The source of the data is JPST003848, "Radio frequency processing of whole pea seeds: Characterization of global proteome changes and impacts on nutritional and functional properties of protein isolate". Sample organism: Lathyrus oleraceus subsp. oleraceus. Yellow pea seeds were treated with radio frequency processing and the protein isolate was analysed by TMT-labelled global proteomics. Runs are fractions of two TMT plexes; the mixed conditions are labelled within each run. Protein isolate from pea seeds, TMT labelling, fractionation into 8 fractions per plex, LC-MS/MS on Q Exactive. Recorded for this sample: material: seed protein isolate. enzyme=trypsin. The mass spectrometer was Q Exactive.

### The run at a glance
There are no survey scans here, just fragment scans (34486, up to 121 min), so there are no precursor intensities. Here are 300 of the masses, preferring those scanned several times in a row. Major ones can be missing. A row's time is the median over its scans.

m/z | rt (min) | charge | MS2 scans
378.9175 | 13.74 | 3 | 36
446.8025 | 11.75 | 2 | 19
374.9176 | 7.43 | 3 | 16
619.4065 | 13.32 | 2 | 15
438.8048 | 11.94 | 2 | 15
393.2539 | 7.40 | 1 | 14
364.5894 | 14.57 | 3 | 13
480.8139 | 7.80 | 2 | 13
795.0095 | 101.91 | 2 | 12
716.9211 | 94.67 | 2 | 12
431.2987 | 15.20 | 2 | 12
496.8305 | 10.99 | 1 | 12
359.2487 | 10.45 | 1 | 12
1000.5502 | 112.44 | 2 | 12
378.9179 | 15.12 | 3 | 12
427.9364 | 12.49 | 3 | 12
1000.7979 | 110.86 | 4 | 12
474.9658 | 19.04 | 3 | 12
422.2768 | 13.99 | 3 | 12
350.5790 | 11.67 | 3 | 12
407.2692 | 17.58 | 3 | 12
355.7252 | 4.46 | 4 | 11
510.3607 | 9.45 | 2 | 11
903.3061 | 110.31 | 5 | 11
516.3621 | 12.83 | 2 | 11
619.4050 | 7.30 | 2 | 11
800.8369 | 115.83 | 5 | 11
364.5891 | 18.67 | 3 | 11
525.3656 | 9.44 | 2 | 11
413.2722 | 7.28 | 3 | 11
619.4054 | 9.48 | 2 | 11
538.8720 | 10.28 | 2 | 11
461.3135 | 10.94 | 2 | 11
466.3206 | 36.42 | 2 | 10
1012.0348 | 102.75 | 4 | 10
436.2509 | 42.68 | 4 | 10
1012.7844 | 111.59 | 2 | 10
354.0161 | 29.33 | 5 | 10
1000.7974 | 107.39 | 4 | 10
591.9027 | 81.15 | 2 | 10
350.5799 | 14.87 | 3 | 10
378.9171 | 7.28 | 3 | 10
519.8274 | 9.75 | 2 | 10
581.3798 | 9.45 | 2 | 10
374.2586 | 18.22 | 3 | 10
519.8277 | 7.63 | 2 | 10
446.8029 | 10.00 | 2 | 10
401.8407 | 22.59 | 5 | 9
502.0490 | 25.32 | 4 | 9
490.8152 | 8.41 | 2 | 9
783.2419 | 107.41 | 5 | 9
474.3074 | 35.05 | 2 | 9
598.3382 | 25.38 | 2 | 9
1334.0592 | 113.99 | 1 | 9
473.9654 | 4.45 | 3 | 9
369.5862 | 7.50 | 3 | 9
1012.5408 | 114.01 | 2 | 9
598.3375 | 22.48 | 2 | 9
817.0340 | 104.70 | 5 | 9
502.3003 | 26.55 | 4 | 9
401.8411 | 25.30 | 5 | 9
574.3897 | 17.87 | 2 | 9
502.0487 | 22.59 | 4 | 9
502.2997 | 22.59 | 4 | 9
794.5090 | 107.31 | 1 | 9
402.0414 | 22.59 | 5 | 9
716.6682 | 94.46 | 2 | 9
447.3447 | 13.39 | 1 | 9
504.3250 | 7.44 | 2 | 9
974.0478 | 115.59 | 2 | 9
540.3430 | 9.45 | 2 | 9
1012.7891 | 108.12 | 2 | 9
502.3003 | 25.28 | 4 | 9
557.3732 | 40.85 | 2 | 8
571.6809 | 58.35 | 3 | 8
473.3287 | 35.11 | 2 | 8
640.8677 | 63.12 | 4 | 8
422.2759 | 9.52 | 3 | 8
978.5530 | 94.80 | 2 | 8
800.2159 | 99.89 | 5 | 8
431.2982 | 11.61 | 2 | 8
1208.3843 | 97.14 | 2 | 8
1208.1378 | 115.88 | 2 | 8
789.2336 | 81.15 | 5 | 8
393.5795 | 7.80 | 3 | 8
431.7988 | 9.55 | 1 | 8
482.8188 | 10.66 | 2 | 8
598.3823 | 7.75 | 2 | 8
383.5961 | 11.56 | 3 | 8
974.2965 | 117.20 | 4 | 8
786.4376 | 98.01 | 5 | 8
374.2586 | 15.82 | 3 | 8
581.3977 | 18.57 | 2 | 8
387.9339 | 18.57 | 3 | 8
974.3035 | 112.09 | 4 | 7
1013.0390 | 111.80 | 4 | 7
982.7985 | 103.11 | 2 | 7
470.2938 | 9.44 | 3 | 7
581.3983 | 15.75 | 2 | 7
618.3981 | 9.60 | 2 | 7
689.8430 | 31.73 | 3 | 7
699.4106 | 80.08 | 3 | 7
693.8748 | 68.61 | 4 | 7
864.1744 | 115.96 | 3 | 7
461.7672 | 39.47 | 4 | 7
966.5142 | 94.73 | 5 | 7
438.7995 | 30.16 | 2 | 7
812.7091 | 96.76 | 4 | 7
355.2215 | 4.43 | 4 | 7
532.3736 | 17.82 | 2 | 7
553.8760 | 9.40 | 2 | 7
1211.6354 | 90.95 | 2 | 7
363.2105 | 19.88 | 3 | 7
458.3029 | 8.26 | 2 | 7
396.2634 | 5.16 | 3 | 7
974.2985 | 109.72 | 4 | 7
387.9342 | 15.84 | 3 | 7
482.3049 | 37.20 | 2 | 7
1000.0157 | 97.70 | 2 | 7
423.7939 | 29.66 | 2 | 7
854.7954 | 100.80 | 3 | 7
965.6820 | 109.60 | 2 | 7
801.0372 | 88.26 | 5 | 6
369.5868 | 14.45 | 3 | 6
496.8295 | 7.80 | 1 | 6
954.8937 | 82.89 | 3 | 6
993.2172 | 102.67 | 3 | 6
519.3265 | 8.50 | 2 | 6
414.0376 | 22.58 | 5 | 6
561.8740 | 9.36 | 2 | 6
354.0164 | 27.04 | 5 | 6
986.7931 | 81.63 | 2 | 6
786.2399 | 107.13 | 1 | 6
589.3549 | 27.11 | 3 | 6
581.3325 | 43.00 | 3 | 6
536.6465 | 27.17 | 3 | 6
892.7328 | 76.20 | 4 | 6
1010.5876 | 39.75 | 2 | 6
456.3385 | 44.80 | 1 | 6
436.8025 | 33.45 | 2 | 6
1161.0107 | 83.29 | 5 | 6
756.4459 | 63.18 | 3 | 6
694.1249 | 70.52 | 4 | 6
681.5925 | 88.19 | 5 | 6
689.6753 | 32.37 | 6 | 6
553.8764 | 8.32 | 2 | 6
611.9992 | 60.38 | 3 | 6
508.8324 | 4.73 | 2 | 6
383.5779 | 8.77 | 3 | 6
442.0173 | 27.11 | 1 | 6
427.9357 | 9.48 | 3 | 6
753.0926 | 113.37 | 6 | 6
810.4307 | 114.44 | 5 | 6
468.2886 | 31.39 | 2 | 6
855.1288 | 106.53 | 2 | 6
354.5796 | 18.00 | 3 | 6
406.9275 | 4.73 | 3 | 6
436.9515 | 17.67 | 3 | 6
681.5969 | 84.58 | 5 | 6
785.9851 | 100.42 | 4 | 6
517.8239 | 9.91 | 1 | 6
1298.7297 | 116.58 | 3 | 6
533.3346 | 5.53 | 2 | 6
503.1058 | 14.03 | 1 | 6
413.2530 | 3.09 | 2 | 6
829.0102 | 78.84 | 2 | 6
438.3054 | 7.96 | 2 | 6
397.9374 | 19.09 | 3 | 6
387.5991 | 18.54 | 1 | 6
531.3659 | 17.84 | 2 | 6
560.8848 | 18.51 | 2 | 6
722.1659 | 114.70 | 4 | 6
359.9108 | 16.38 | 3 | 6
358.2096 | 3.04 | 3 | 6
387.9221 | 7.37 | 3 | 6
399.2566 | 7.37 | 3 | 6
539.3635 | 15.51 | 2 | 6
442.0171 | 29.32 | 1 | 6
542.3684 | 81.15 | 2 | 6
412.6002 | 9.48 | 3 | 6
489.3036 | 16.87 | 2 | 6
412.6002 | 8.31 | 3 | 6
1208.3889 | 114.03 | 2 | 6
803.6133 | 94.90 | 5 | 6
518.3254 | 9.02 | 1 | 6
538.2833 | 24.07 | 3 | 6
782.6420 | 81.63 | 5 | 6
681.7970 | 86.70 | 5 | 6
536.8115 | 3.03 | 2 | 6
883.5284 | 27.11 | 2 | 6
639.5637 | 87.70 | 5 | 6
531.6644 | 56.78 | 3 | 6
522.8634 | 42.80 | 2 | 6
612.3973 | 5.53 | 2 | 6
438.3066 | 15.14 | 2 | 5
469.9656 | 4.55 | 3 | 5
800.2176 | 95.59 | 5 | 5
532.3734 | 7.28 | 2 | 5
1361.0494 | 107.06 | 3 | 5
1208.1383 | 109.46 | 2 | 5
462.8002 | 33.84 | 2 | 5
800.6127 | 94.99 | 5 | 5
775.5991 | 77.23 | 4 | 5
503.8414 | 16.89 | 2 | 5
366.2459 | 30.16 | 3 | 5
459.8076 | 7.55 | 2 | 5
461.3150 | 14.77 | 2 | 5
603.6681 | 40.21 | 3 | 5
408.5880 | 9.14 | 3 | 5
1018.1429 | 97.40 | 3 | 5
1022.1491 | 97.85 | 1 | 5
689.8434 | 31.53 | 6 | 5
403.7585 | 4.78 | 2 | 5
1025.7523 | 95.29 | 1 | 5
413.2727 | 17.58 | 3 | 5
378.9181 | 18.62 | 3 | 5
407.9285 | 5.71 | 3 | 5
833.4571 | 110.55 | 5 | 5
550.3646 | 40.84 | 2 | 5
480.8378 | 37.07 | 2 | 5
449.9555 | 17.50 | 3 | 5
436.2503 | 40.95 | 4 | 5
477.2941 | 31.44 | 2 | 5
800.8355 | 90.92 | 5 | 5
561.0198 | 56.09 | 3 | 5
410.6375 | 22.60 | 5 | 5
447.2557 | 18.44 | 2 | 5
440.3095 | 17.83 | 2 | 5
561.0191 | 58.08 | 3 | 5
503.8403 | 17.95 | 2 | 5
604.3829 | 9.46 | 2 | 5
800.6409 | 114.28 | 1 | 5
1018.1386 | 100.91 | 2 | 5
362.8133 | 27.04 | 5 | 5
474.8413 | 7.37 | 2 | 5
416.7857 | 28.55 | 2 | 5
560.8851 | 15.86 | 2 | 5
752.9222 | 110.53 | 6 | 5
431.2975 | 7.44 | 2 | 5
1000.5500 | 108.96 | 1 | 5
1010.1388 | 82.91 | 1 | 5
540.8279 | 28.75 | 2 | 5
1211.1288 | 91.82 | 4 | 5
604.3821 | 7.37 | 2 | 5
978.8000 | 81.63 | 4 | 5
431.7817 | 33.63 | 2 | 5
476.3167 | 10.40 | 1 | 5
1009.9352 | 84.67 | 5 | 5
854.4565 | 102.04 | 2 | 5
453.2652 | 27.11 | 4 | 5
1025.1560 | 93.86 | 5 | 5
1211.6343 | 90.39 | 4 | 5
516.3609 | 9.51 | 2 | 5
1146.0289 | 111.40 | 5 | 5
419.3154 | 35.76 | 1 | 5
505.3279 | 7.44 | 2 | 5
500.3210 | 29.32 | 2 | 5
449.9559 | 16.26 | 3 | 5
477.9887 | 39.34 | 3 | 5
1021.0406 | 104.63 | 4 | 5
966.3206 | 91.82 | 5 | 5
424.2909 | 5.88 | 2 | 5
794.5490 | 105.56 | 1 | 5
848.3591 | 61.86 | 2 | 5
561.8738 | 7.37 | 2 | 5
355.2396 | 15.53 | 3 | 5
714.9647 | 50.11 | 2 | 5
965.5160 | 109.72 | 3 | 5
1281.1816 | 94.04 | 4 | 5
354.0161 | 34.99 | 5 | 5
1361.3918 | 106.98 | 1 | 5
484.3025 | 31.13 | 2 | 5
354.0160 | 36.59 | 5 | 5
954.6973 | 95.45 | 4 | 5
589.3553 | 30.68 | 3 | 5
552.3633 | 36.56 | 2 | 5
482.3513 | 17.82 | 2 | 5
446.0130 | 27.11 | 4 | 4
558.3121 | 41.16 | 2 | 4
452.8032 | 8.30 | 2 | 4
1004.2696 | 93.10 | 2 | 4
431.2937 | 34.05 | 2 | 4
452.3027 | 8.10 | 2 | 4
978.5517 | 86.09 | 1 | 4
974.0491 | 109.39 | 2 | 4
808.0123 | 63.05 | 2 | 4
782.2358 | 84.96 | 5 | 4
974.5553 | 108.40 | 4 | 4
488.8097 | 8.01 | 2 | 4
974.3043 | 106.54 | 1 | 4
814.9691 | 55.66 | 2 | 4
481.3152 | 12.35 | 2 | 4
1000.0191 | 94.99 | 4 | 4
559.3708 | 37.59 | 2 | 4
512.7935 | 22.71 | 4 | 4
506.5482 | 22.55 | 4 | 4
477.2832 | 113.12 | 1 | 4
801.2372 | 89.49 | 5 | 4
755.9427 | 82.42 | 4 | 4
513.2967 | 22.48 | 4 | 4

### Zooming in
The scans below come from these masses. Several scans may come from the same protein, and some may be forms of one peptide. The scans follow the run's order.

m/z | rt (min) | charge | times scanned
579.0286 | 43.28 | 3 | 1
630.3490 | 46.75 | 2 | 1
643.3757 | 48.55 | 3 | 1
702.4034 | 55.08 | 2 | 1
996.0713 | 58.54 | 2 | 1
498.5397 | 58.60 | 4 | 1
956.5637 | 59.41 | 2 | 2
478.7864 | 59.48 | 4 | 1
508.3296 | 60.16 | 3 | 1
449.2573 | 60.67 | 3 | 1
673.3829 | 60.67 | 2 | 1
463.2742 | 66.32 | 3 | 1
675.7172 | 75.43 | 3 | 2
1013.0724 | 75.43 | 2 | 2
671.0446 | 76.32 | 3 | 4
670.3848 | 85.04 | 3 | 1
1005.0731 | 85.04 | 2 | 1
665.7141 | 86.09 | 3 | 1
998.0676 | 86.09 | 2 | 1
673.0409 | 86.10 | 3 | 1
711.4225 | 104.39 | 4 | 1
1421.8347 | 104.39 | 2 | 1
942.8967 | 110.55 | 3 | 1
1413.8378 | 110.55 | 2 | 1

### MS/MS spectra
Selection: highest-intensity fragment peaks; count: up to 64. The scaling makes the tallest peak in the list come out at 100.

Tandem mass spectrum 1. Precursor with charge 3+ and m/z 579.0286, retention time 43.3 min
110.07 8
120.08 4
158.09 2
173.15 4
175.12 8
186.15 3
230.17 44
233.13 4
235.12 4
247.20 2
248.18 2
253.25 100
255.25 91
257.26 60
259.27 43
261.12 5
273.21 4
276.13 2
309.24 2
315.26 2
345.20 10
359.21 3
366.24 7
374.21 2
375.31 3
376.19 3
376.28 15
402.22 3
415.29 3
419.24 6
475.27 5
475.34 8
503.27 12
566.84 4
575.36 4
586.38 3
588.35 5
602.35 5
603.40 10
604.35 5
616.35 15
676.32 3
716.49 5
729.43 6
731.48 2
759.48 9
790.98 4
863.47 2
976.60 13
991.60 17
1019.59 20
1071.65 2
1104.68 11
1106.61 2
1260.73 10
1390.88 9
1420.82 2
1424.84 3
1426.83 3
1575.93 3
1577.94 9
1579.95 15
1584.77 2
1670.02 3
ID: (+229.16)-DGK(+229.16)PYIQVK(+229.16)
Est. probability: 0.99
Peak assignments: 230.17 -> whole tag, 345.20 -> b1, 376.28 -> y1, 402.22 -> b2, 475.34 -> y2, 566.84 -> b6^2, 586.38 -> y3-NH3, 603.40 -> y3, 716.49 -> y4, 731.48 -> a3, 759.48 -> b3, 976.60 -> y6, 991.60 -> a5, 1019.59 -> b5, 1260.73 -> b7, 1390.88 -> y8

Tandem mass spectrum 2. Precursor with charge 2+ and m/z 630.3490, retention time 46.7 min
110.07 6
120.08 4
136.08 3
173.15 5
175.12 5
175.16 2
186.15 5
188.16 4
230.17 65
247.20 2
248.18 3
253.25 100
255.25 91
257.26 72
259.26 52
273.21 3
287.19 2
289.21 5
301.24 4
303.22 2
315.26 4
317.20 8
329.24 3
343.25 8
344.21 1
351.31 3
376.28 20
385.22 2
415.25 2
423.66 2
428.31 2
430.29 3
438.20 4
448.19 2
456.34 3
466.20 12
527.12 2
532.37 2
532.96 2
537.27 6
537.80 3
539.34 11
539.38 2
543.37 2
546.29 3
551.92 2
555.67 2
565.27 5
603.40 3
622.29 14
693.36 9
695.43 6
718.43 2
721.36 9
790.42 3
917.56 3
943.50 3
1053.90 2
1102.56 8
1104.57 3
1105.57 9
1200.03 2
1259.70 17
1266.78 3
ID: [+229.1629]-SC[+45.9877]VGVYK[+229.1629]
Est. probability: 0.80
Other contenders: none of these [0.20]
Peak assignments: 136.08 -> immonium Y, 230.17 -> whole tag, 289.21 -> a1, 317.20 -> b1, 376.28 -> y1, 438.20 -> a2, 448.19 -> b2-H2O, 466.20 -> b2, 537.27 -> a3, 539.34 -> y2, 565.27 -> b3, 622.29 -> b4, 693.36 -> a5, 695.43 -> y4, 721.36 -> b5, 943.50 -> y6, 1259.70 -> precursor

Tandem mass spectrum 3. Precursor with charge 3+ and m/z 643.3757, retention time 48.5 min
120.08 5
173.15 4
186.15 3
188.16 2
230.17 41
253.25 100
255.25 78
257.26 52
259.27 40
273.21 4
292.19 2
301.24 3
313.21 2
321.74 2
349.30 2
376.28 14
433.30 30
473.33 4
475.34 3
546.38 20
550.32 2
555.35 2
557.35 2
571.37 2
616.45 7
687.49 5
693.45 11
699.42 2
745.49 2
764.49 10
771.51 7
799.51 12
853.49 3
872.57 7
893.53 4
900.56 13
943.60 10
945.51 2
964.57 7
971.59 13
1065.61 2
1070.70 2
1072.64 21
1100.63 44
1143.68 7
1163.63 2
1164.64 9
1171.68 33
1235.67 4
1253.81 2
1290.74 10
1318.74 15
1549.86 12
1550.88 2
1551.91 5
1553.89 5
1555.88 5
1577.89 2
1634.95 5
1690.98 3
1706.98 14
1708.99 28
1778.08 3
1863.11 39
ID: (+229.16)-M(+15.99)K(+229.16)ETAEAFLGK(+229.16)
Est. probability: 0.90
Peak assignments: 120.08 -> immonium F, 230.17 -> whole tag, 376.28 -> y1, 433.30 -> y2, 546.38 -> y3, 693.45 -> y4, 764.49 -> y5, 799.51 -> b3-CH4SO, 893.53 -> y6, 900.56 -> b4-CH4SO, 964.57 -> precursor^2, 971.59 -> b5-CH4SO, 1065.61 -> y8, 1100.63 -> b6-CH4SO, 1164.64 -> b6, 1171.68 -> b7-CH4SO, 1235.67 -> b7, 1318.74 -> b8-CH4SO, 1551.91 -> y10

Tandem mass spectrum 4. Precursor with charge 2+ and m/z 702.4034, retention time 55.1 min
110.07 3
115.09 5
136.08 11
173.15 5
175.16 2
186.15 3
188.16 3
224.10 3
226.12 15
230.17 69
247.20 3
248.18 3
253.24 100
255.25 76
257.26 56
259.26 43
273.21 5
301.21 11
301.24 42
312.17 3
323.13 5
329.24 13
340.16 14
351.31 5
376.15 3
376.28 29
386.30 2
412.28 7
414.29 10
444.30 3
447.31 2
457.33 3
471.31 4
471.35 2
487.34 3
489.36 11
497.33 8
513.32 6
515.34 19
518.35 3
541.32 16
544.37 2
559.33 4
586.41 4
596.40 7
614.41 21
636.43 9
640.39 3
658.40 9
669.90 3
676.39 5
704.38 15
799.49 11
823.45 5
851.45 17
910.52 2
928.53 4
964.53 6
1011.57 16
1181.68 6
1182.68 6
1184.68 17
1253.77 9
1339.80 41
ID: (+229.16)-VM(+15.99)EYFIK(+229.16)
Est. probability: 0.99
Peak assignments: 136.08 -> immonium Y, 230.17 -> whole tag, 301.24 -> a1, 329.24 -> b1, 376.28 -> y1, 412.28 -> b2-CH4SO, 471.35 -> y2-H2O, 489.36 -> y2, 541.32 -> b3-CH4SO, 636.43 -> y3, 704.38 -> b4-CH4SO, 799.49 -> y4, 851.45 -> b5-CH4SO, 910.52 -> y5-H2O, 928.53 -> y5, 964.53 -> b6-CH4SO, 1011.57 -> y6-CH4SO

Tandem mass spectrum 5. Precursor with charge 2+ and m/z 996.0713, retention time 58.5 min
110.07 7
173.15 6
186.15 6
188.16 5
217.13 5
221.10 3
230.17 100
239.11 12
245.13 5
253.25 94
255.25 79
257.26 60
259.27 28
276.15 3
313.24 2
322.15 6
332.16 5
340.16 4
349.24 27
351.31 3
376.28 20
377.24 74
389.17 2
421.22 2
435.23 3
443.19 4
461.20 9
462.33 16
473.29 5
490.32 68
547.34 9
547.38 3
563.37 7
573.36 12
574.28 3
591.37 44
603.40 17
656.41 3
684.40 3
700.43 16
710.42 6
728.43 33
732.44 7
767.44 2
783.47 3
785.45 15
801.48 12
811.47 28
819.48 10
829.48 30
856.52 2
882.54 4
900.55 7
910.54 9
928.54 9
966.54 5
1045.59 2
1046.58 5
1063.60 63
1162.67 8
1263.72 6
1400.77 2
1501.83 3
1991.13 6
ID: (+229.16)-FITHTVPFSEINK(+229.16)
Est. probability: 0.99
Peak assignments: 110.07 -> immonium H, 217.13 -> int PF-CO, 221.10 -> int TH-H2O, 230.17 -> whole tag, 239.11 -> int TH, 245.13 -> int PF, 322.15 -> int THT-H2O, 332.16 -> int PFS, 340.16 -> int THT, 349.24 -> a1, 376.28 -> y1, 377.24 -> b1, 435.23 -> int HTVP, 461.20 -> int PFSE, 462.33 -> a2, 473.29 -> y2-NH3, 490.32 -> b2, 563.37 -> a3, 573.36 -> b3-H2O, 574.28 -> int PFSEI, 591.37 -> b3, 603.40 -> y3, 700.43 -> a4, 710.42 -> b4-H2O, 728.43 -> b4, 732.44 -> y4, 801.48 -> a5, 811.47 -> b5-H2O, 819.48 -> y5, 829.48 -> b5, 900.55 -> a6, 910.54 -> b6-H2O, 928.54 -> b6, 966.54 -> y6, 1045.59 -> y7-H2O, 1046.58 -> y7-NH3, 1063.60 -> y7, 1162.67 -> y8, 1263.72 -> y9, 1400.77 -> y10, 1501.83 -> b11, 1991.13 -> precursor

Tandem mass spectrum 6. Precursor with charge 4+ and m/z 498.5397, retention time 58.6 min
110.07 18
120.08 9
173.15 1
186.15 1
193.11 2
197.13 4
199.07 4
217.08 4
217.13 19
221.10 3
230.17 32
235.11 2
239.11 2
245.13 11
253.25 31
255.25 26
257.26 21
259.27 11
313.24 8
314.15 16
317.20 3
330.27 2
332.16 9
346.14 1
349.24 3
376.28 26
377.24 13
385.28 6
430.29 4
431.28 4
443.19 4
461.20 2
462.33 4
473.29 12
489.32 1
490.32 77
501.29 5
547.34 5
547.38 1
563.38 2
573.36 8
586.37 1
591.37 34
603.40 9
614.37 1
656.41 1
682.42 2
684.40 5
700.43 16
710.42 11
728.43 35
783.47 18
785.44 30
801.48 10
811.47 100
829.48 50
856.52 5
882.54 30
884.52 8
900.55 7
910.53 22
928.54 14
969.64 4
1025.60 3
The same neutral mass as scan 5, at another charge and at about the same time. Recurring here: scan 5's b1, b2, b3, b4, b5, b6, y1 and y3.
ID: (+229.16)-FITHTVPFSEINK(+229.16)
Est. probability: 0.99
Peak assignments: 110.07 -> immonium H, 120.08 -> immonium F, 197.13 -> int VP, 199.07 -> int SE-H2O, 217.08 -> int SE, 217.13 -> int PF-CO, 221.10 -> int TH-H2O, 230.17 -> whole tag, 235.11 -> int FS, 239.11 -> int TH, 245.13 -> int PF, 314.15 -> int PFS-H2O, 332.16 -> int PFS, 349.24 -> a1, 376.28 -> y1, 377.24 -> b1, 461.20 -> int PFSE, 462.33 -> a2, 473.29 -> y2-NH3, 490.32 -> b2, 563.38 -> a3, 573.36 -> b3-H2O, 586.37 -> y3-NH3, 591.37 -> b3, 603.40 -> y3, 700.43 -> a4, 710.42 -> b4-H2O, 728.43 -> b4, 801.48 -> a5, 811.47 -> b5-H2O, 829.48 -> b5, 900.55 -> a6, 910.53 -> b6-H2O, 928.54 -> b6, 1025.60 -> b7

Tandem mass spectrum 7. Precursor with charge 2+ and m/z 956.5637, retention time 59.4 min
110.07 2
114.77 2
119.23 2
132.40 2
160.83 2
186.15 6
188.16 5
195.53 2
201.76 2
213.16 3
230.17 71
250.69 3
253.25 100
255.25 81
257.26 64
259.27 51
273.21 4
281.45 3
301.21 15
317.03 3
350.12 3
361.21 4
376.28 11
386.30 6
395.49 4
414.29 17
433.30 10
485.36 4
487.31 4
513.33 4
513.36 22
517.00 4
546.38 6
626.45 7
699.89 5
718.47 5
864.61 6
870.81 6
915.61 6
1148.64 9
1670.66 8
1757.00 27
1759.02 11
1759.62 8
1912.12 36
Relative to scan 3, the neutral mass is about 15.99 Da lighter. The peaks in common include that scan's y1, y2 and y3. Moved by the same mass: that scan's b6 to 1148.64.
ID: (+229.16)-MK(+229.16)ETAEAFLGK(+229.16)
Est. probability: 0.90
Peak assignments: 230.17 -> whole tag, 361.21 -> b1, 376.28 -> y1, 433.30 -> y2, 546.38 -> y3, 718.47 -> b2, 1148.64 -> b6, 1912.12 -> precursor

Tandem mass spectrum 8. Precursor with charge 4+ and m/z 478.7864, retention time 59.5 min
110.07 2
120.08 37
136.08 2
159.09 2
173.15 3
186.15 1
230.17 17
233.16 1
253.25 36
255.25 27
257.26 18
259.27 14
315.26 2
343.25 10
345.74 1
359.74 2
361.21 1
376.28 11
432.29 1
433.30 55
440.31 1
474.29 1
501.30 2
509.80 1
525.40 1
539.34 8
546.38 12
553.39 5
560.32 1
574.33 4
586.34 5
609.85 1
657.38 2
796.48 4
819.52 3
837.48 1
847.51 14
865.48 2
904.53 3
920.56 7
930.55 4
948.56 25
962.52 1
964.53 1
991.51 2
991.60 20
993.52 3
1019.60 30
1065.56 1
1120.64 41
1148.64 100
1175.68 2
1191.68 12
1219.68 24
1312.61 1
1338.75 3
The same neutral mass as scan 7, at another charge and at about the same time. Recurring here: that scan's b1, b6, y1, y2 and y3.
ID: (+229.16)-MK(+229.16)ETAEAFLGK(+229.16)
Est. probability: 0.99
Peak assignments: 120.08 -> immonium F, 230.17 -> whole tag, 359.74 -> b2^2, 361.21 -> b1, 376.28 -> y1, 433.30 -> y2, 501.30 -> b5-H2O^2, 546.38 -> y3, 819.52 -> a3, 847.51 -> b3, 920.56 -> a4, 930.55 -> b4-H2O, 948.56 -> b4, 991.60 -> a5, 1019.60 -> b5, 1120.64 -> a6, 1148.64 -> b6, 1191.68 -> a7, 1219.68 -> b7

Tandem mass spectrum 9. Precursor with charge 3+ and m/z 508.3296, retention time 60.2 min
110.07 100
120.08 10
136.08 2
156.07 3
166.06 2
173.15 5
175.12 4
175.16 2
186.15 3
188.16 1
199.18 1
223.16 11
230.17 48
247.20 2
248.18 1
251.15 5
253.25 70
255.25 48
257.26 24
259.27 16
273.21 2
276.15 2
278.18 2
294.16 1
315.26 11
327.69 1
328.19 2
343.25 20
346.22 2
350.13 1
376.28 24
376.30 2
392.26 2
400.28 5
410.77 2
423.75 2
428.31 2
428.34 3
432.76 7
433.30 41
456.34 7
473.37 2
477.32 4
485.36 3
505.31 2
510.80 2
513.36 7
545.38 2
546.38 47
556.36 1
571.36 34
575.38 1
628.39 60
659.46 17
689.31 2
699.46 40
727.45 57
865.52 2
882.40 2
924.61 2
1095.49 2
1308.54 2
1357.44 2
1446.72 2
ID: (+229.16)-LIDGVHLIGK(+229.16)
Est. probability: 0.99
Peak assignments: 110.07 -> immonium H, 223.16 -> int HL-CO, 230.17 -> whole tag, 251.15 -> int HL, 294.16 -> int GVH, 315.26 -> a1, 343.25 -> b1, 376.28 -> y1, 423.75 -> b6-H2O^2, 428.34 -> a2, 432.76 -> b6^2, 433.30 -> y2, 456.34 -> b2, 546.38 -> y3, 571.36 -> b3, 628.39 -> b4, 659.46 -> y4, 699.46 -> a5, 727.45 -> b5

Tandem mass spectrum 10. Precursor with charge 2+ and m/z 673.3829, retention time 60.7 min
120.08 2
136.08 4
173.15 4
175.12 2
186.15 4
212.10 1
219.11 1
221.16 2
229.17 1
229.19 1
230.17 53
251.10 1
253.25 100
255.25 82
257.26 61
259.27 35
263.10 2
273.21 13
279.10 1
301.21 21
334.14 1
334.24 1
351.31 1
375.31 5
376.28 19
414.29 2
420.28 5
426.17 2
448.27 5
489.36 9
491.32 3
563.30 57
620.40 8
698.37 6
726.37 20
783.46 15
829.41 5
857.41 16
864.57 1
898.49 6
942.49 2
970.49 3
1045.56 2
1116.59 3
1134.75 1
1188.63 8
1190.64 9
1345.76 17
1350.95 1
ID: (+229.16)-AFDYMLK(+229.16)
Est. probability: 0.99
Peak assignments: 120.08 -> immonium F, 136.08 -> immonium Y, 230.17 -> whole tag, 273.21 -> a1, 301.21 -> b1, 376.28 -> y1, 420.28 -> a2, 426.17 -> int FDY, 448.27 -> b2, 489.36 -> y2, 563.30 -> b3, 620.40 -> y3, 698.37 -> a4, 726.37 -> b4, 783.46 -> y4, 829.41 -> a5, 857.41 -> b5, 898.49 -> y5, 942.49 -> a6, 970.49 -> b6, 1045.56 -> y6, 1345.76 -> precursor

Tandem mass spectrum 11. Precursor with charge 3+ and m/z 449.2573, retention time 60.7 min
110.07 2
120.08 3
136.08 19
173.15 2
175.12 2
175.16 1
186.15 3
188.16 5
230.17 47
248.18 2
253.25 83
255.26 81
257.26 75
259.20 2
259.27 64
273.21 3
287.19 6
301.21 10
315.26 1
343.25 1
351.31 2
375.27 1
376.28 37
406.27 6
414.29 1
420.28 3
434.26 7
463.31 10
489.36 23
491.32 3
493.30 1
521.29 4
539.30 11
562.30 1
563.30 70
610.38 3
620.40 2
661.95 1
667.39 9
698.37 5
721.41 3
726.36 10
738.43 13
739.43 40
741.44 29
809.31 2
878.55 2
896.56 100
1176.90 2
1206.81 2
The same neutral mass as scan 10, in a different charge state and at about the same time. Shared peaks include that scan's b1, b3, b4, y1, y2 and y3.
ID: (+229.16)-AFDYMLK(+229.16)
Est. probability: 0.95
Peak assignments: 120.08 -> immonium F, 136.08 -> immonium Y, 230.17 -> whole tag, 273.21 -> a1, 301.21 -> b1, 376.28 -> y1, 420.28 -> a2, 489.36 -> y2, 563.30 -> b3, 620.40 -> y3, 698.37 -> a4, 726.36 -> b4

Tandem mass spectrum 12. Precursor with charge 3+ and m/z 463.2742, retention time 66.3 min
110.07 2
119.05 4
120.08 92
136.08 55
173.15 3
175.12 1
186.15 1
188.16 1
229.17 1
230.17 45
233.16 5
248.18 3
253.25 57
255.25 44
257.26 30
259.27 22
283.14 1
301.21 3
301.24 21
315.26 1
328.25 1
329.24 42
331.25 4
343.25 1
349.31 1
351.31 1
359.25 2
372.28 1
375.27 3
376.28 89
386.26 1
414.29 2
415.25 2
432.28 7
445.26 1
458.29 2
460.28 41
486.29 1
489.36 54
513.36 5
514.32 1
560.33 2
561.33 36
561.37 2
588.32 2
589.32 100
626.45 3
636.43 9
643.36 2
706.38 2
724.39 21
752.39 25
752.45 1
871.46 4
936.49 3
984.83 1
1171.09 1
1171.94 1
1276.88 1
Compared with scan 4, this peptide measures about 15.99 Da lighter. Recurring here: that scan's b1, y1, y2 and y3.
ID: (+229.16)-VMEYFIK(+229.16)
Est. probability: 0.99
Peak assignments: 120.08 -> immonium F, 136.08 -> immonium Y, 230.17 -> whole tag, 301.24 -> a1, 329.24 -> b1, 359.25 -> y1-NH3, 376.28 -> y1, 432.28 -> a2, 460.28 -> b2, 489.36 -> y2, 561.33 -> a3, 589.32 -> b3, 636.43 -> y3, 724.39 -> a4, 752.39 -> b4

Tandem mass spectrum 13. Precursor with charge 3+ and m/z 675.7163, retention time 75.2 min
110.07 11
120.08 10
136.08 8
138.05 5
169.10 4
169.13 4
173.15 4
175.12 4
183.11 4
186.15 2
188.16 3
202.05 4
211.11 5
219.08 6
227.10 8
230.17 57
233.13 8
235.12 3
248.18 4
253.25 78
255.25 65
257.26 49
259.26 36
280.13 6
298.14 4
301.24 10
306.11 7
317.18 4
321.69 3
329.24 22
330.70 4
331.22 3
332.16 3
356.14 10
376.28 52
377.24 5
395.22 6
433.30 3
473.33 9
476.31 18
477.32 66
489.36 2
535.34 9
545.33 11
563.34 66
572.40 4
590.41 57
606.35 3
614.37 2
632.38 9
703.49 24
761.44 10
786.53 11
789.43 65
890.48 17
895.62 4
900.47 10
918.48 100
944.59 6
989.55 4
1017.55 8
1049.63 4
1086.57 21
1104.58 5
ID: (+229.16)-VFSPEEVSAM(+15.99)ILTK(+229.16)
Est. probability: 0.99
Peak assignments: 120.08 -> immonium F, 219.08 -> int AM(+15.99), 227.10 -> int PE, 230.17 -> whole tag, 301.24 -> a1, 306.11 -> int SAM(+15.99), 329.24 -> b1, 332.16 -> int AM(+15.99)I, 356.14 -> int PEE, 376.28 -> y1, 476.31 -> b2, 477.32 -> y2, 535.34 -> a3, 545.33 -> b3-H2O, 563.34 -> b3, 572.40 -> y3-H2O, 590.41 -> y3, 703.49 -> y4, 761.44 -> a5, 786.53 -> y5-CH4SO, 789.43 -> b5, 890.48 -> a6, 900.47 -> b6-H2O, 918.48 -> b6, 944.59 -> y7-CH4SO, 989.55 -> a7, 1017.55 -> b7, 1086.57 -> b8-H2O, 1104.58 -> b8

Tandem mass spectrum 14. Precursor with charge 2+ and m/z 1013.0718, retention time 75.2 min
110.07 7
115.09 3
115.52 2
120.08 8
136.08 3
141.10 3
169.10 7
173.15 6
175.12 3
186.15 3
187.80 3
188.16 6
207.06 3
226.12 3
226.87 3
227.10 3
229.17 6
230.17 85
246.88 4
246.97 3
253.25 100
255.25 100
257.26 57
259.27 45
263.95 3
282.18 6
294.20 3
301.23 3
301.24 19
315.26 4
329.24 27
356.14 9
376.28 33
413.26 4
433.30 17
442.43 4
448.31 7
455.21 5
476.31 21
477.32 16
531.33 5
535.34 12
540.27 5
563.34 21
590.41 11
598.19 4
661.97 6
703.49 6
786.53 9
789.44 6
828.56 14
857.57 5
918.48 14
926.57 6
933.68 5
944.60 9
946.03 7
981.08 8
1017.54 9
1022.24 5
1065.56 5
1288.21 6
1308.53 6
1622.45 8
Same neutral mass as scan 13, at another charge and at about the same time. Shared peaks include scan 13's b3, b5, b6, b7, y1, y2, y3 and y4.
ID: (+229.16)-VFSPEEVSAM(+15.99)ILTK(+229.16)
Est. probability: 0.99
Peak assignments: 120.08 -> immonium F, 230.17 -> whole tag, 301.24 -> a1, 329.24 -> b1, 356.14 -> int PEE, 376.28 -> y1, 448.31 -> a2, 455.21 -> int PEEV, 476.31 -> b2, 477.32 -> y2, 535.34 -> a3, 563.34 -> b3, 590.41 -> y3, 703.49 -> y4, 786.53 -> y5-CH4SO, 789.44 -> b5, 857.57 -> y6-CH4SO, 918.48 -> b6, 944.60 -> y7-CH4SO, 981.08 -> precursor-CH4SO^2, 1017.54 -> b7

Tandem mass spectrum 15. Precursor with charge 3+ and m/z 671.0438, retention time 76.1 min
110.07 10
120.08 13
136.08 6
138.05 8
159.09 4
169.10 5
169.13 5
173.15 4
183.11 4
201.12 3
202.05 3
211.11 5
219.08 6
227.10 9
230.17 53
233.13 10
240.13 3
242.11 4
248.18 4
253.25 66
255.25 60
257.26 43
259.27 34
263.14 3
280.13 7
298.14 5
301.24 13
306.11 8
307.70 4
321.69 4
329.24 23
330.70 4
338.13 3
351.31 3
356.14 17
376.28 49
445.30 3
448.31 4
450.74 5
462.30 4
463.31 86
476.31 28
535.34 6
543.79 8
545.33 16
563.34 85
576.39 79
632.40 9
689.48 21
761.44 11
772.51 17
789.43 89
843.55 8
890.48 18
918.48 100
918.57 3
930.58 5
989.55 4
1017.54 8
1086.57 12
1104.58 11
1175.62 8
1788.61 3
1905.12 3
ID: (+229.16)-VFSPEEVSAM(+15.99)ILSK(+229.16)
Est. probability: 0.99
Peak assignments: 120.08 -> immonium F, 183.11 -> int LS-H2O, 201.12 -> int LS, 219.08 -> int AM(+15.99), 227.10 -> int PE, 230.17 -> whole tag, 301.24 -> a1, 306.11 -> int SAM(+15.99), 329.24 -> b1, 338.13 -> int PEE-H2O, 356.14 -> int PEE, 376.28 -> y1, 445.30 -> y2-H2O, 448.31 -> a2, 463.31 -> y2, 476.31 -> b2, 535.34 -> a3, 545.33 -> b3-H2O, 563.34 -> b3, 576.39 -> y3, 689.48 -> y4, 761.44 -> a5, 772.51 -> y5-CH4SO, 789.43 -> b5, 843.55 -> y6-CH4SO, 890.48 -> a6, 918.48 -> b6, 930.58 -> y7-CH4SO, 989.55 -> a7, 1017.54 -> b7, 1086.57 -> b8-H2O, 1104.58 -> b8, 1175.62 -> b9

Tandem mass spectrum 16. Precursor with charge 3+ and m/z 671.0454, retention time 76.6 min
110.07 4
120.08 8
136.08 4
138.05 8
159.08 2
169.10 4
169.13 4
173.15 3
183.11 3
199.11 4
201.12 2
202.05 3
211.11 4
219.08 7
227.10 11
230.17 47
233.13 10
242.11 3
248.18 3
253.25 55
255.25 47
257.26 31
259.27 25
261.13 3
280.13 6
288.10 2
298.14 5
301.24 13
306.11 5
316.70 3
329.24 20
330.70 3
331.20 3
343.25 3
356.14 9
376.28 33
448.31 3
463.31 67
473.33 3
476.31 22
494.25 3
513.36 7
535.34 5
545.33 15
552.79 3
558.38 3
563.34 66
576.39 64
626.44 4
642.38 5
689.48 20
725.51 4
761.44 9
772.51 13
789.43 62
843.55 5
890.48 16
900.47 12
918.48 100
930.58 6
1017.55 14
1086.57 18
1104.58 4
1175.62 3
Same precursor as scan 15. Shared peaks include scan 15's b6, b7, b8, b9, y1, y2, y3 and y4.
ID: (+229.16)-VFSPEEVSAM(+15.99)ILSK(+229.16)
Est. probability: 0.99
Peak assignments: 120.08 -> immonium F, 159.08 -> int SA, 183.11 -> int LS-H2O, 199.11 -> int PE-CO, 201.12 -> int LS, 219.08 -> int AM(+15.99), 227.10 -> int PE, 230.17 -> whole tag, 233.13 -> int M(+15.99)I-CO, 261.13 -> int M(+15.99)I, 288.10 -> int SAM(+15.99)-H2O, 301.24 -> a1, 306.11 -> int SAM(+15.99), 329.24 -> b1, 356.14 -> int PEE, 376.28 -> y1, 448.31 -> a2, 463.31 -> y2, 476.31 -> b2, 535.34 -> a3, 545.33 -> b3-H2O, 558.38 -> y3-H2O, 563.34 -> b3, 576.39 -> y3, 642.38 -> b4-H2O, 689.48 -> y4, 761.44 -> a5, 772.51 -> y5-CH4SO, 789.43 -> b5, 843.55 -> y6-CH4SO, 890.48 -> a6, 900.47 -> b6-H2O, 918.48 -> b6, 930.58 -> y7-CH4SO, 1017.55 -> b7, 1086.57 -> b8-H2O, 1104.58 -> b8, 1175.62 -> b9

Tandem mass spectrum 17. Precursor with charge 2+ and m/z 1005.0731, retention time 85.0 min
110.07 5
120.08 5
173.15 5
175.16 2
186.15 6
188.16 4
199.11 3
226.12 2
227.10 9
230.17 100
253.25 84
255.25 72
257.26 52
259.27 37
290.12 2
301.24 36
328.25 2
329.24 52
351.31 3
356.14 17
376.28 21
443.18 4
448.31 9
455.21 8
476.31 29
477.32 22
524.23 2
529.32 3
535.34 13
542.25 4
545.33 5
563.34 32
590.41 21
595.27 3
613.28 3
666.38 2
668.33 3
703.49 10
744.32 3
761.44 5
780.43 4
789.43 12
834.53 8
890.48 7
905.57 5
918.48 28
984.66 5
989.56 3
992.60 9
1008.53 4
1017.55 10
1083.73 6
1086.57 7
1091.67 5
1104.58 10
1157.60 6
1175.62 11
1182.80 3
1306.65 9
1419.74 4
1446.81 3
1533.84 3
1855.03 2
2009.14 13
Against scan 13, the neutral mass is about 16.00 Da lighter. Recurring here: that scan's b5, b6, b7, b8, y1, y2, y3 and y4.
ID: (+229.16)-VFSPEEVSAMILTK(+229.16)
Est. probability: 0.99
Peak assignments: 120.08 -> immonium F, 199.11 -> int PE-CO, 227.10 -> int PE, 230.17 -> whole tag, 290.12 -> int SAM, 301.24 -> a1, 329.24 -> b1, 356.14 -> int PEE, 376.28 -> y1, 443.18 -> int SPEE, 448.31 -> a2, 455.21 -> int PEEV, 476.31 -> b2, 477.32 -> y2, 535.34 -> a3, 542.25 -> int PEEVS, 545.33 -> b3-H2O, 563.34 -> b3, 590.41 -> y3, 613.28 -> int PEEVSA, 666.38 -> y10-H2O^2, 703.49 -> y4, 761.44 -> a5, 789.43 -> b5, 834.53 -> y5, 890.48 -> a6, 905.57 -> y6, 918.48 -> b6, 989.56 -> a7, 992.60 -> y7, 1017.55 -> b7, 1086.57 -> b8-H2O, 1091.67 -> y8, 1104.58 -> b8, 1157.60 -> b9-H2O, 1175.62 -> b9, 1306.65 -> b10, 1419.74 -> b11, 1446.81 -> y11, 1533.84 -> y12, 2009.14 -> precursor

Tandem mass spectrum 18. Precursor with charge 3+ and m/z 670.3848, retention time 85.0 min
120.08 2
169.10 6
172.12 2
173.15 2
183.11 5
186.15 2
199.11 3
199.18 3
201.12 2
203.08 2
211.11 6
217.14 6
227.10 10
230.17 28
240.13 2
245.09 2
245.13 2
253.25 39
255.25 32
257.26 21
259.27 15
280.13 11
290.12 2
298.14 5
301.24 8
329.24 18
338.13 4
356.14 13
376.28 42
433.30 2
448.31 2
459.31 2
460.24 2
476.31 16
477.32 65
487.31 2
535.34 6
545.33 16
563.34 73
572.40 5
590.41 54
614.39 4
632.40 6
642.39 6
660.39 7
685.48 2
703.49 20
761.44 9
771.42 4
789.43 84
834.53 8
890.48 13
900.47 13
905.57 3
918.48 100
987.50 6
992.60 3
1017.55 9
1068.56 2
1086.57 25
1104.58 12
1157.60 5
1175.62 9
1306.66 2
Same neutral mass as scan 17, in a different charge state and at about the same time. Shared peaks include scan 17's b10, y1, y2, y3, y4, y5, y6 and y7.
ID: (+229.16)-VFSPEEVSAMILTK(+229.16)
Est. probability: 0.99
Peak assignments: 120.08 -> immonium F, 199.11 -> int PE-CO, 203.08 -> int AM, 217.14 -> int MI-CO, 227.10 -> int PE, 230.17 -> whole tag, 245.13 -> int MI, 290.12 -> int SAM, 301.24 -> a1, 329.24 -> b1, 338.13 -> int PEE-H2O, 356.14 -> int PEE, 376.28 -> y1, 448.31 -> a2, 459.31 -> y2-H2O, 476.31 -> b2, 477.32 -> y2, 535.34 -> a3, 545.33 -> b3-H2O, 563.34 -> b3, 572.40 -> y3-H2O, 590.41 -> y3, 632.40 -> a4, 660.39 -> b4, 685.48 -> y4-H2O, 703.49 -> y4, 761.44 -> a5, 771.42 -> b5-H2O, 789.43 -> b5, 834.53 -> y5, 890.48 -> a6, 900.47 -> b6-H2O, 905.57 -> y6, 918.48 -> b6, 992.60 -> y7, 1017.55 -> b7, 1086.57 -> b8-H2O, 1104.58 -> b8, 1157.60 -> b9-H2O, 1175.62 -> b9, 1306.66 -> b10

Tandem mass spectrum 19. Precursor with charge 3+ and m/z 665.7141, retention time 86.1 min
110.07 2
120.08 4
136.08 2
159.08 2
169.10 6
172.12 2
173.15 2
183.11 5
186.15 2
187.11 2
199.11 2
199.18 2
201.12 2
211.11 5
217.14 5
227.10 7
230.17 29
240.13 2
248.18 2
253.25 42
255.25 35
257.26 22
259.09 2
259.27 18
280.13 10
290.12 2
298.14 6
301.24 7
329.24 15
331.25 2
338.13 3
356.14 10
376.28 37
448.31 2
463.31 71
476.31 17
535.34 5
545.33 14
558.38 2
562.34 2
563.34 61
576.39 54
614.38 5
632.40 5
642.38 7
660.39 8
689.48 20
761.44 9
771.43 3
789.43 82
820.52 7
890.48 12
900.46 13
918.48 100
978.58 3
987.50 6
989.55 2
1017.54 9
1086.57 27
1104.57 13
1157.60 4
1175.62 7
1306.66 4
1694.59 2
Against scan 15, this peptide measures about 15.99 Da lighter. The peaks in common include scan 15's b6, b7, b8, b9, y1, y2, y3 and y4.
ID: (+229.16)-VFSPEEVSAMILSK(+229.16)
Est. probability: 0.99
Peak assignments: 120.08 -> immonium F, 159.08 -> int SA, 169.10 -> int VS-H2O, 183.11 -> int LS-H2O, 187.11 -> int VS, 199.11 -> int PE-CO, 201.12 -> int LS, 227.10 -> int PE, 230.17 -> whole tag, 259.09 -> int EE, 290.12 -> int SAM, 301.24 -> a1, 329.24 -> b1, 338.13 -> int PEE-H2O, 356.14 -> int PEE, 376.28 -> y1, 448.31 -> a2, 463.31 -> y2, 476.31 -> b2, 535.34 -> a3, 545.33 -> b3-H2O, 558.38 -> y3-H2O, 563.34 -> b3, 576.39 -> y3, 632.40 -> a4, 642.38 -> b4-H2O, 660.39 -> b4, 689.48 -> y4, 761.44 -> a5, 771.43 -> b5-H2O, 789.43 -> b5, 820.52 -> y5, 890.48 -> a6, 900.46 -> b6-H2O, 918.48 -> b6, 978.58 -> y7, 989.55 -> a7, 1017.54 -> b7, 1086.57 -> b8-H2O, 1104.57 -> b8, 1157.60 -> b9-H2O, 1175.62 -> b9, 1306.66 -> b10

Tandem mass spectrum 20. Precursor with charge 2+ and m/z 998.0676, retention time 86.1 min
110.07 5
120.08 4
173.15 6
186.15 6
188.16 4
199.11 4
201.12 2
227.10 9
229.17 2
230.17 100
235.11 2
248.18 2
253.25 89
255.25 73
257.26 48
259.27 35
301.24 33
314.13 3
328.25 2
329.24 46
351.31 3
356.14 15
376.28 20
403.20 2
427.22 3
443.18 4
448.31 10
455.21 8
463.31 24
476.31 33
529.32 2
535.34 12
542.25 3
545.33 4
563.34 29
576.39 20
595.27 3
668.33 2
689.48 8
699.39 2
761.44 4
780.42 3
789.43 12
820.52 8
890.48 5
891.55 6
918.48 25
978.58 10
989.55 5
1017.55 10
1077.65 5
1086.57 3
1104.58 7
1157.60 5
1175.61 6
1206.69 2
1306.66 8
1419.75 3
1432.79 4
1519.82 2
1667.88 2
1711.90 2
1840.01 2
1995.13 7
Same neutral mass as scan 19, in a different charge state and at about the same time. The peaks in common include scan 19's b9, b10, y1, y2, y3, y4, y5 and y7.
ID: (+229.16)-VFSPEEVSAMILSK(+229.16)
Est. probability: 0.99
Peak assignments: 120.08 -> immonium F, 199.11 -> int PE-CO, 201.12 -> int LS, 227.10 -> int PE, 230.17 -> whole tag, 235.11 -> int FS, 301.24 -> a1, 314.13 -> int SPE, 329.24 -> b1, 356.14 -> int PEE, 376.28 -> y1, 403.20 -> int SAMI, 443.18 -> int SPEE, 448.31 -> a2, 455.21 -> int PEEV, 463.31 -> y2, 476.31 -> b2, 535.34 -> a3, 542.25 -> int PEEVS, 545.33 -> b3-H2O, 563.34 -> b3, 576.39 -> y3, 689.48 -> y4, 761.44 -> a5, 789.43 -> b5, 820.52 -> y5, 890.48 -> a6, 891.55 -> y6, 918.48 -> b6, 978.58 -> y7, 989.55 -> precursor-NH3^2, 1017.55 -> b7, 1077.65 -> y8, 1086.57 -> b8-H2O, 1104.58 -> b8, 1157.60 -> b9-H2O, 1175.61 -> b9, 1206.69 -> y9, 1306.66 -> b10, 1419.75 -> b11, 1432.79 -> y11, 1519.82 -> y12, 1995.13 -> precursor

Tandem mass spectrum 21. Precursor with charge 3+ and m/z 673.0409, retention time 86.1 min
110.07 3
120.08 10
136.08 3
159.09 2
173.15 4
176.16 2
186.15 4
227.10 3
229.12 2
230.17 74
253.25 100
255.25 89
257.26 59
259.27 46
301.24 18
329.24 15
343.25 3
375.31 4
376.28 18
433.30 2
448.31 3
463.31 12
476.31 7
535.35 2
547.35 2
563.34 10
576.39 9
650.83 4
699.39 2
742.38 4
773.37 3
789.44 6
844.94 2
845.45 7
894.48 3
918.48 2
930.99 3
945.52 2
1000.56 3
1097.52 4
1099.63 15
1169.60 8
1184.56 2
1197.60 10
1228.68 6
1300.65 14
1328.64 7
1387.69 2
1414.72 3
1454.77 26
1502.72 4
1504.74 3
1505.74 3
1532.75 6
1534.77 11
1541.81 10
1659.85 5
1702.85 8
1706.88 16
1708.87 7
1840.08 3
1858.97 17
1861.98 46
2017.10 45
ID: no peptide assigned

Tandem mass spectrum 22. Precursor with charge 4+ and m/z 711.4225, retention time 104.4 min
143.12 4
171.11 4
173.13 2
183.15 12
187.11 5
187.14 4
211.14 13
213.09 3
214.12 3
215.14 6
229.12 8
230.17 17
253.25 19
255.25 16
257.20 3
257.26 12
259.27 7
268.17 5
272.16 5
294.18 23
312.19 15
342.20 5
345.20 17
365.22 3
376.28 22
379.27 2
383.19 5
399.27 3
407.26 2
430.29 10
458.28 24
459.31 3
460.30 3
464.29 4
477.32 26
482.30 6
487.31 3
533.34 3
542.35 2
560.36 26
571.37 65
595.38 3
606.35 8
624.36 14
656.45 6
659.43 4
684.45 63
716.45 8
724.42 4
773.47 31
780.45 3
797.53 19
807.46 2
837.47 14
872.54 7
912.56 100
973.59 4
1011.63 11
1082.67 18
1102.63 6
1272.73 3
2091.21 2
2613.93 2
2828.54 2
ID: (+229.16)-DILLLDVAPLTLGIETVGGVM(+15.99)TK(+229.16)
Est. probability: 0.99
Peak assignments: 143.12 -> int VA-CO, 171.11 -> int VA, 183.15 -> int PL-CO, 187.14 -> int LT-CO, 211.14 -> int PL, 214.12 -> int VGG, 215.14 -> int LT, 229.12 -> int LD, 230.17 -> whole tag, 268.17 -> int VAP, 272.16 -> int TLG, 294.18 -> int PLT-H2O, 312.19 -> int PLT, 342.20 -> int LLD, 345.20 -> b1, 376.28 -> y1, 383.19 -> int DVAP, 430.29 -> a2, 458.28 -> b2, 459.31 -> y2-H2O, 460.30 -> y2-NH3, 477.32 -> y2, 482.30 -> int PLTLG, 560.36 -> y3-CH4SO, 571.37 -> b3, 595.38 -> int PLTLGI, 606.35 -> y3-H2O, 624.36 -> y3, 656.45 -> a4, 659.43 -> y4-CH4SO, 684.45 -> b4, 716.45 -> y5-CH4SO, 773.47 -> y6-CH4SO, 780.45 -> y5, 797.53 -> b5, 837.47 -> y6, 872.54 -> y7-CH4SO, 912.56 -> b6, 973.59 -> y8-CH4SO, 1011.63 -> b7, 1082.67 -> b8, 1102.63 -> y9-CH4SO, 1272.73 -> y11-CH4SO

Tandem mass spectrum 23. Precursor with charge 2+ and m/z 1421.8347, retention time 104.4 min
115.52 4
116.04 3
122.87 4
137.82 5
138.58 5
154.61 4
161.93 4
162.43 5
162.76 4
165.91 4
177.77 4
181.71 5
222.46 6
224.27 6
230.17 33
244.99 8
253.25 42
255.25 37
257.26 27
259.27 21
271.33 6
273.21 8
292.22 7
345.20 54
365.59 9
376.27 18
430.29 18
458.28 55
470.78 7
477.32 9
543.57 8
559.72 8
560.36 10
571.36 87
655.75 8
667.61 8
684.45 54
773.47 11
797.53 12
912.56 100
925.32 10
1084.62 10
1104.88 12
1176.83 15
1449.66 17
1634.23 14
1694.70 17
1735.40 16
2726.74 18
The same neutral mass as scan 22, at another charge and at about the same time. The peaks in common include scan 22's b1, b2, b3, b4, b5, b6, y1 and y2.
ID: (+229.16)-DILLLDVAPLTLGIETVGGVM(+15.99)TK(+229.16)
Est. probability: 0.90
Peak assignments: 230.17 -> whole tag, 345.20 -> b1, 376.27 -> y1, 430.29 -> a2, 458.28 -> b2, 477.32 -> y2, 560.36 -> y3-CH4SO, 571.36 -> b3, 684.45 -> b4, 773.47 -> y6-CH4SO, 797.53 -> b5, 912.56 -> b6

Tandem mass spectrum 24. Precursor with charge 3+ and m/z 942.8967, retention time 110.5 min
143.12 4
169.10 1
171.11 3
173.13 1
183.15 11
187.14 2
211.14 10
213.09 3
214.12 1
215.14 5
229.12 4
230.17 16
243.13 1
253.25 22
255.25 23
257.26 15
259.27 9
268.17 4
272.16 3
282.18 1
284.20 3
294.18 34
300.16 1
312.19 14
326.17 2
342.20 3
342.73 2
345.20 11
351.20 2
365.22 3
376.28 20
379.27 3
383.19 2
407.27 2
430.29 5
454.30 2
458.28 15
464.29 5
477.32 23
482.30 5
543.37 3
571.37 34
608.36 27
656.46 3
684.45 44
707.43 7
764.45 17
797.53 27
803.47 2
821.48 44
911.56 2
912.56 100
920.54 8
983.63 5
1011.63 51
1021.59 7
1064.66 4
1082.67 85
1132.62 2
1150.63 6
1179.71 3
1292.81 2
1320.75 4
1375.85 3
Compared with scan 23, this peptide measures about 15.99 Da lighter. Shared peaks include that scan's b1, b2, b3, b4, b5, b6, y1 and y2.
ID: (+229.16)-DILLLDVAPLTLGIETVGGVMTK(+229.16)
Est. probability: 0.99
Peak assignments: 143.12 -> int VA-CO, 169.10 -> int AP, 171.11 -> int VA, 183.15 -> int PL-CO, 187.14 -> int LT-CO, 211.14 -> int PL, 214.12 -> int VGG, 215.14 -> int LT, 229.12 -> int LD, 230.17 -> whole tag, 243.13 -> int IE, 268.17 -> int VAP, 272.16 -> int TLG, 282.18 -> int APL, 284.20 -> int LGI, 294.18 -> int PLT-H2O, 300.16 -> int GIE, 312.19 -> int PLT, 342.20 -> int LLD, 345.20 -> b1, 376.28 -> y1, 383.19 -> int DVAP, 430.29 -> a2, 458.28 -> b2, 477.32 -> y2, 482.30 -> int PLTLG, 543.37 -> a3, 571.37 -> b3, 608.36 -> y3, 656.46 -> a4, 684.45 -> b4, 707.43 -> y4, 764.45 -> y5, 797.53 -> b5, 803.47 -> y6-H2O, 821.48 -> y6, 912.56 -> b6, 920.54 -> y7, 983.63 -> a7, 1011.63 -> b7, 1021.59 -> y8, 1064.66 -> b8-H2O, 1082.67 -> b8, 1132.62 -> y9-H2O, 1150.63 -> y9, 1292.81 -> b10, 1320.75 -> y11, 1375.85 -> b11-H2O

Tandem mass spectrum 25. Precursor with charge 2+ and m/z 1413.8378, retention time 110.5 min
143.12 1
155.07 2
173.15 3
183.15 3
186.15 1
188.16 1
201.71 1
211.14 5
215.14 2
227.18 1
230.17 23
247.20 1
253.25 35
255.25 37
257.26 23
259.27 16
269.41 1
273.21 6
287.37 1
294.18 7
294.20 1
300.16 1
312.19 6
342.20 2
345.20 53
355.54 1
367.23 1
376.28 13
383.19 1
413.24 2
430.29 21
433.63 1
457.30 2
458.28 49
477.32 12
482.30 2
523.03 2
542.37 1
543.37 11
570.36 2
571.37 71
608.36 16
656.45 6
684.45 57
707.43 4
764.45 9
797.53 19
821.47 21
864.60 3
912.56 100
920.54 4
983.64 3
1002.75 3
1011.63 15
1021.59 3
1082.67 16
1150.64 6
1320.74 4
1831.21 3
The same neutral mass as scan 24, in a different charge state and at about the same time. Recurring here: scan 24's y3, y4, y5, y6, y7, y8, y9 and y11.
ID: (+229.16)-DILLLDVAPLTLGIETVGGVMTK(+229.16)
Est. probability: 0.99
Peak assignments: 183.15 -> int PL-CO, 211.14 -> int PL, 215.14 -> int LT, 227.18 -> int IL, 230.17 -> whole tag, 294.18 -> int PLT-H2O, 300.16 -> int GIE, 312.19 -> int PLT, 342.20 -> int LLD, 345.20 -> b1, 376.28 -> y1, 383.19 -> int DVAP, 413.24 -> int LGIE, 430.29 -> a2, 458.28 -> b2, 477.32 -> y2, 482.30 -> int PLTLG, 543.37 -> a3, 571.37 -> b3, 608.36 -> y3, 656.45 -> a4, 684.45 -> b4, 707.43 -> y4, 764.45 -> y5, 797.53 -> b5, 821.47 -> y6, 912.56 -> b6, 920.54 -> y7, 983.64 -> a7, 1011.63 -> b7, 1021.59 -> y8, 1082.67 -> b8, 1150.64 -> y9, 1320.74 -> y11

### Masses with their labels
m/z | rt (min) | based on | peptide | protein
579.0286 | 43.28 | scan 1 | (+229.16)-DGK(+229.16)PYIQVK(+229.16) | Luminal-binding protein 4 (A0A9D4ZUR5)
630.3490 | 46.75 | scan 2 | [+229.1629]-SC[+45.9877]VGVYK[+229.1629] (uncertain) | Luminal-binding protein 4 (A0A9D4ZUR5), if the peptide is right
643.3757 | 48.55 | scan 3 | (+229.16)-M(+15.99)K(+229.16)ETAEAFLGK(+229.16) | Luminal-binding protein 4 (A0A9D4ZUR5)
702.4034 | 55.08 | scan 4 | (+229.16)-VM(+15.99)EYFIK(+229.16) | Luminal-binding protein 4 (A0A9D4ZUR5)
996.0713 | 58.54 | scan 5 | (+229.16)-FITHTVPFSEINK(+229.16) | Alcohol dehydrogenase 1 (P12886)
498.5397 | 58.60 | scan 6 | (+229.16)-FITHTVPFSEINK(+229.16) | Alcohol dehydrogenase 1 (P12886)
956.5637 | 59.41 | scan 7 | (+229.16)-MK(+229.16)ETAEAFLGK(+229.16) | Luminal-binding protein 4 (A0A9D4ZUR5)
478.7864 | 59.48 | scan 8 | (+229.16)-MK(+229.16)ETAEAFLGK(+229.16) | Luminal-binding protein 4 (A0A9D4ZUR5)
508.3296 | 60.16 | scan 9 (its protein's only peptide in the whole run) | (+229.16)-LIDGVHLIGK(+229.16) | Enhancer of mRNA-decapping protein 4 WD40 repeat region domain-containing protein (A0A9D5BND3) (rests on one peptide)
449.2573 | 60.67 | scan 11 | (+229.16)-AFDYMLK(+229.16) | Alcohol dehydrogenase 1 (P12886)
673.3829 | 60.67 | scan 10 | (+229.16)-AFDYMLK(+229.16) | Alcohol dehydrogenase 1 (P12886)
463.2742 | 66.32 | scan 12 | (+229.16)-VMEYFIK(+229.16) | Luminal-binding protein 4 (A0A9D4ZUR5)
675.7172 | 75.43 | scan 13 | (+229.16)-VFSPEEVSAM(+15.99)ILTK(+229.16) | Luminal-binding protein 4 (A0A9D4ZUR5)
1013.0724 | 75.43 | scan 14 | (+229.16)-VFSPEEVSAM(+15.99)ILTK(+229.16) | Luminal-binding protein 4 (A0A9D4ZUR5)
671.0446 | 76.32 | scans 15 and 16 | (+229.16)-VFSPEEVSAM(+15.99)ILSK(+229.16) | a variant or close relative of Luminal-binding protein 4 (A0A9D4ZUR5)
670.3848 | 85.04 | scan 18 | (+229.16)-VFSPEEVSAMILTK(+229.16) | Luminal-binding protein 4 (A0A9D4ZUR5)
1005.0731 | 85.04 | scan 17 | (+229.16)-VFSPEEVSAMILTK(+229.16) | Luminal-binding protein 4 (A0A9D4ZUR5)
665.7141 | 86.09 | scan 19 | (+229.16)-VFSPEEVSAMILSK(+229.16) | a variant or close relative of Luminal-binding protein 4 (A0A9D4ZUR5)
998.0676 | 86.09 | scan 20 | (+229.16)-VFSPEEVSAMILSK(+229.16) | a variant or close relative of Luminal-binding protein 4 (A0A9D4ZUR5)
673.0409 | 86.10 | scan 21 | not assigned | -
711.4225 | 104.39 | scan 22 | (+229.16)-DILLLDVAPLTLGIETVGGVM(+15.99)TK(+229.16) | Luminal-binding protein 4 (A0A9D4ZUR5)
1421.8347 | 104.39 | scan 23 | (+229.16)-DILLLDVAPLTLGIETVGGVM(+15.99)TK(+229.16) | Luminal-binding protein 4 (A0A9D4ZUR5)
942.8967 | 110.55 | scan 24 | (+229.16)-DILLLDVAPLTLGIETVGGVMTK(+229.16) | Luminal-binding protein 4 (A0A9D4ZUR5)
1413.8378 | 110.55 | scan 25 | (+229.16)-DILLLDVAPLTLGIETVGGVMTK(+229.16) | Luminal-binding protein 4 (A0A9D4ZUR5)

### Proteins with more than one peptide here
- Scans 1, 3, 4, 7, 8, 12, 13, 14, 15, 16, 17, 18, 19, 20, 22, 23, 24 and 25: 6 peptides of Luminal-binding protein 4 (KIW84_070671, A0A9D4ZUR5) or of its close relatives. Scan 2 may belong here too.
- Scans 5, 6, 10 and 11: 2 peptides of Alcohol dehydrogenase 1 (P12886). These scans cover residues 349-368 of its 380 residues.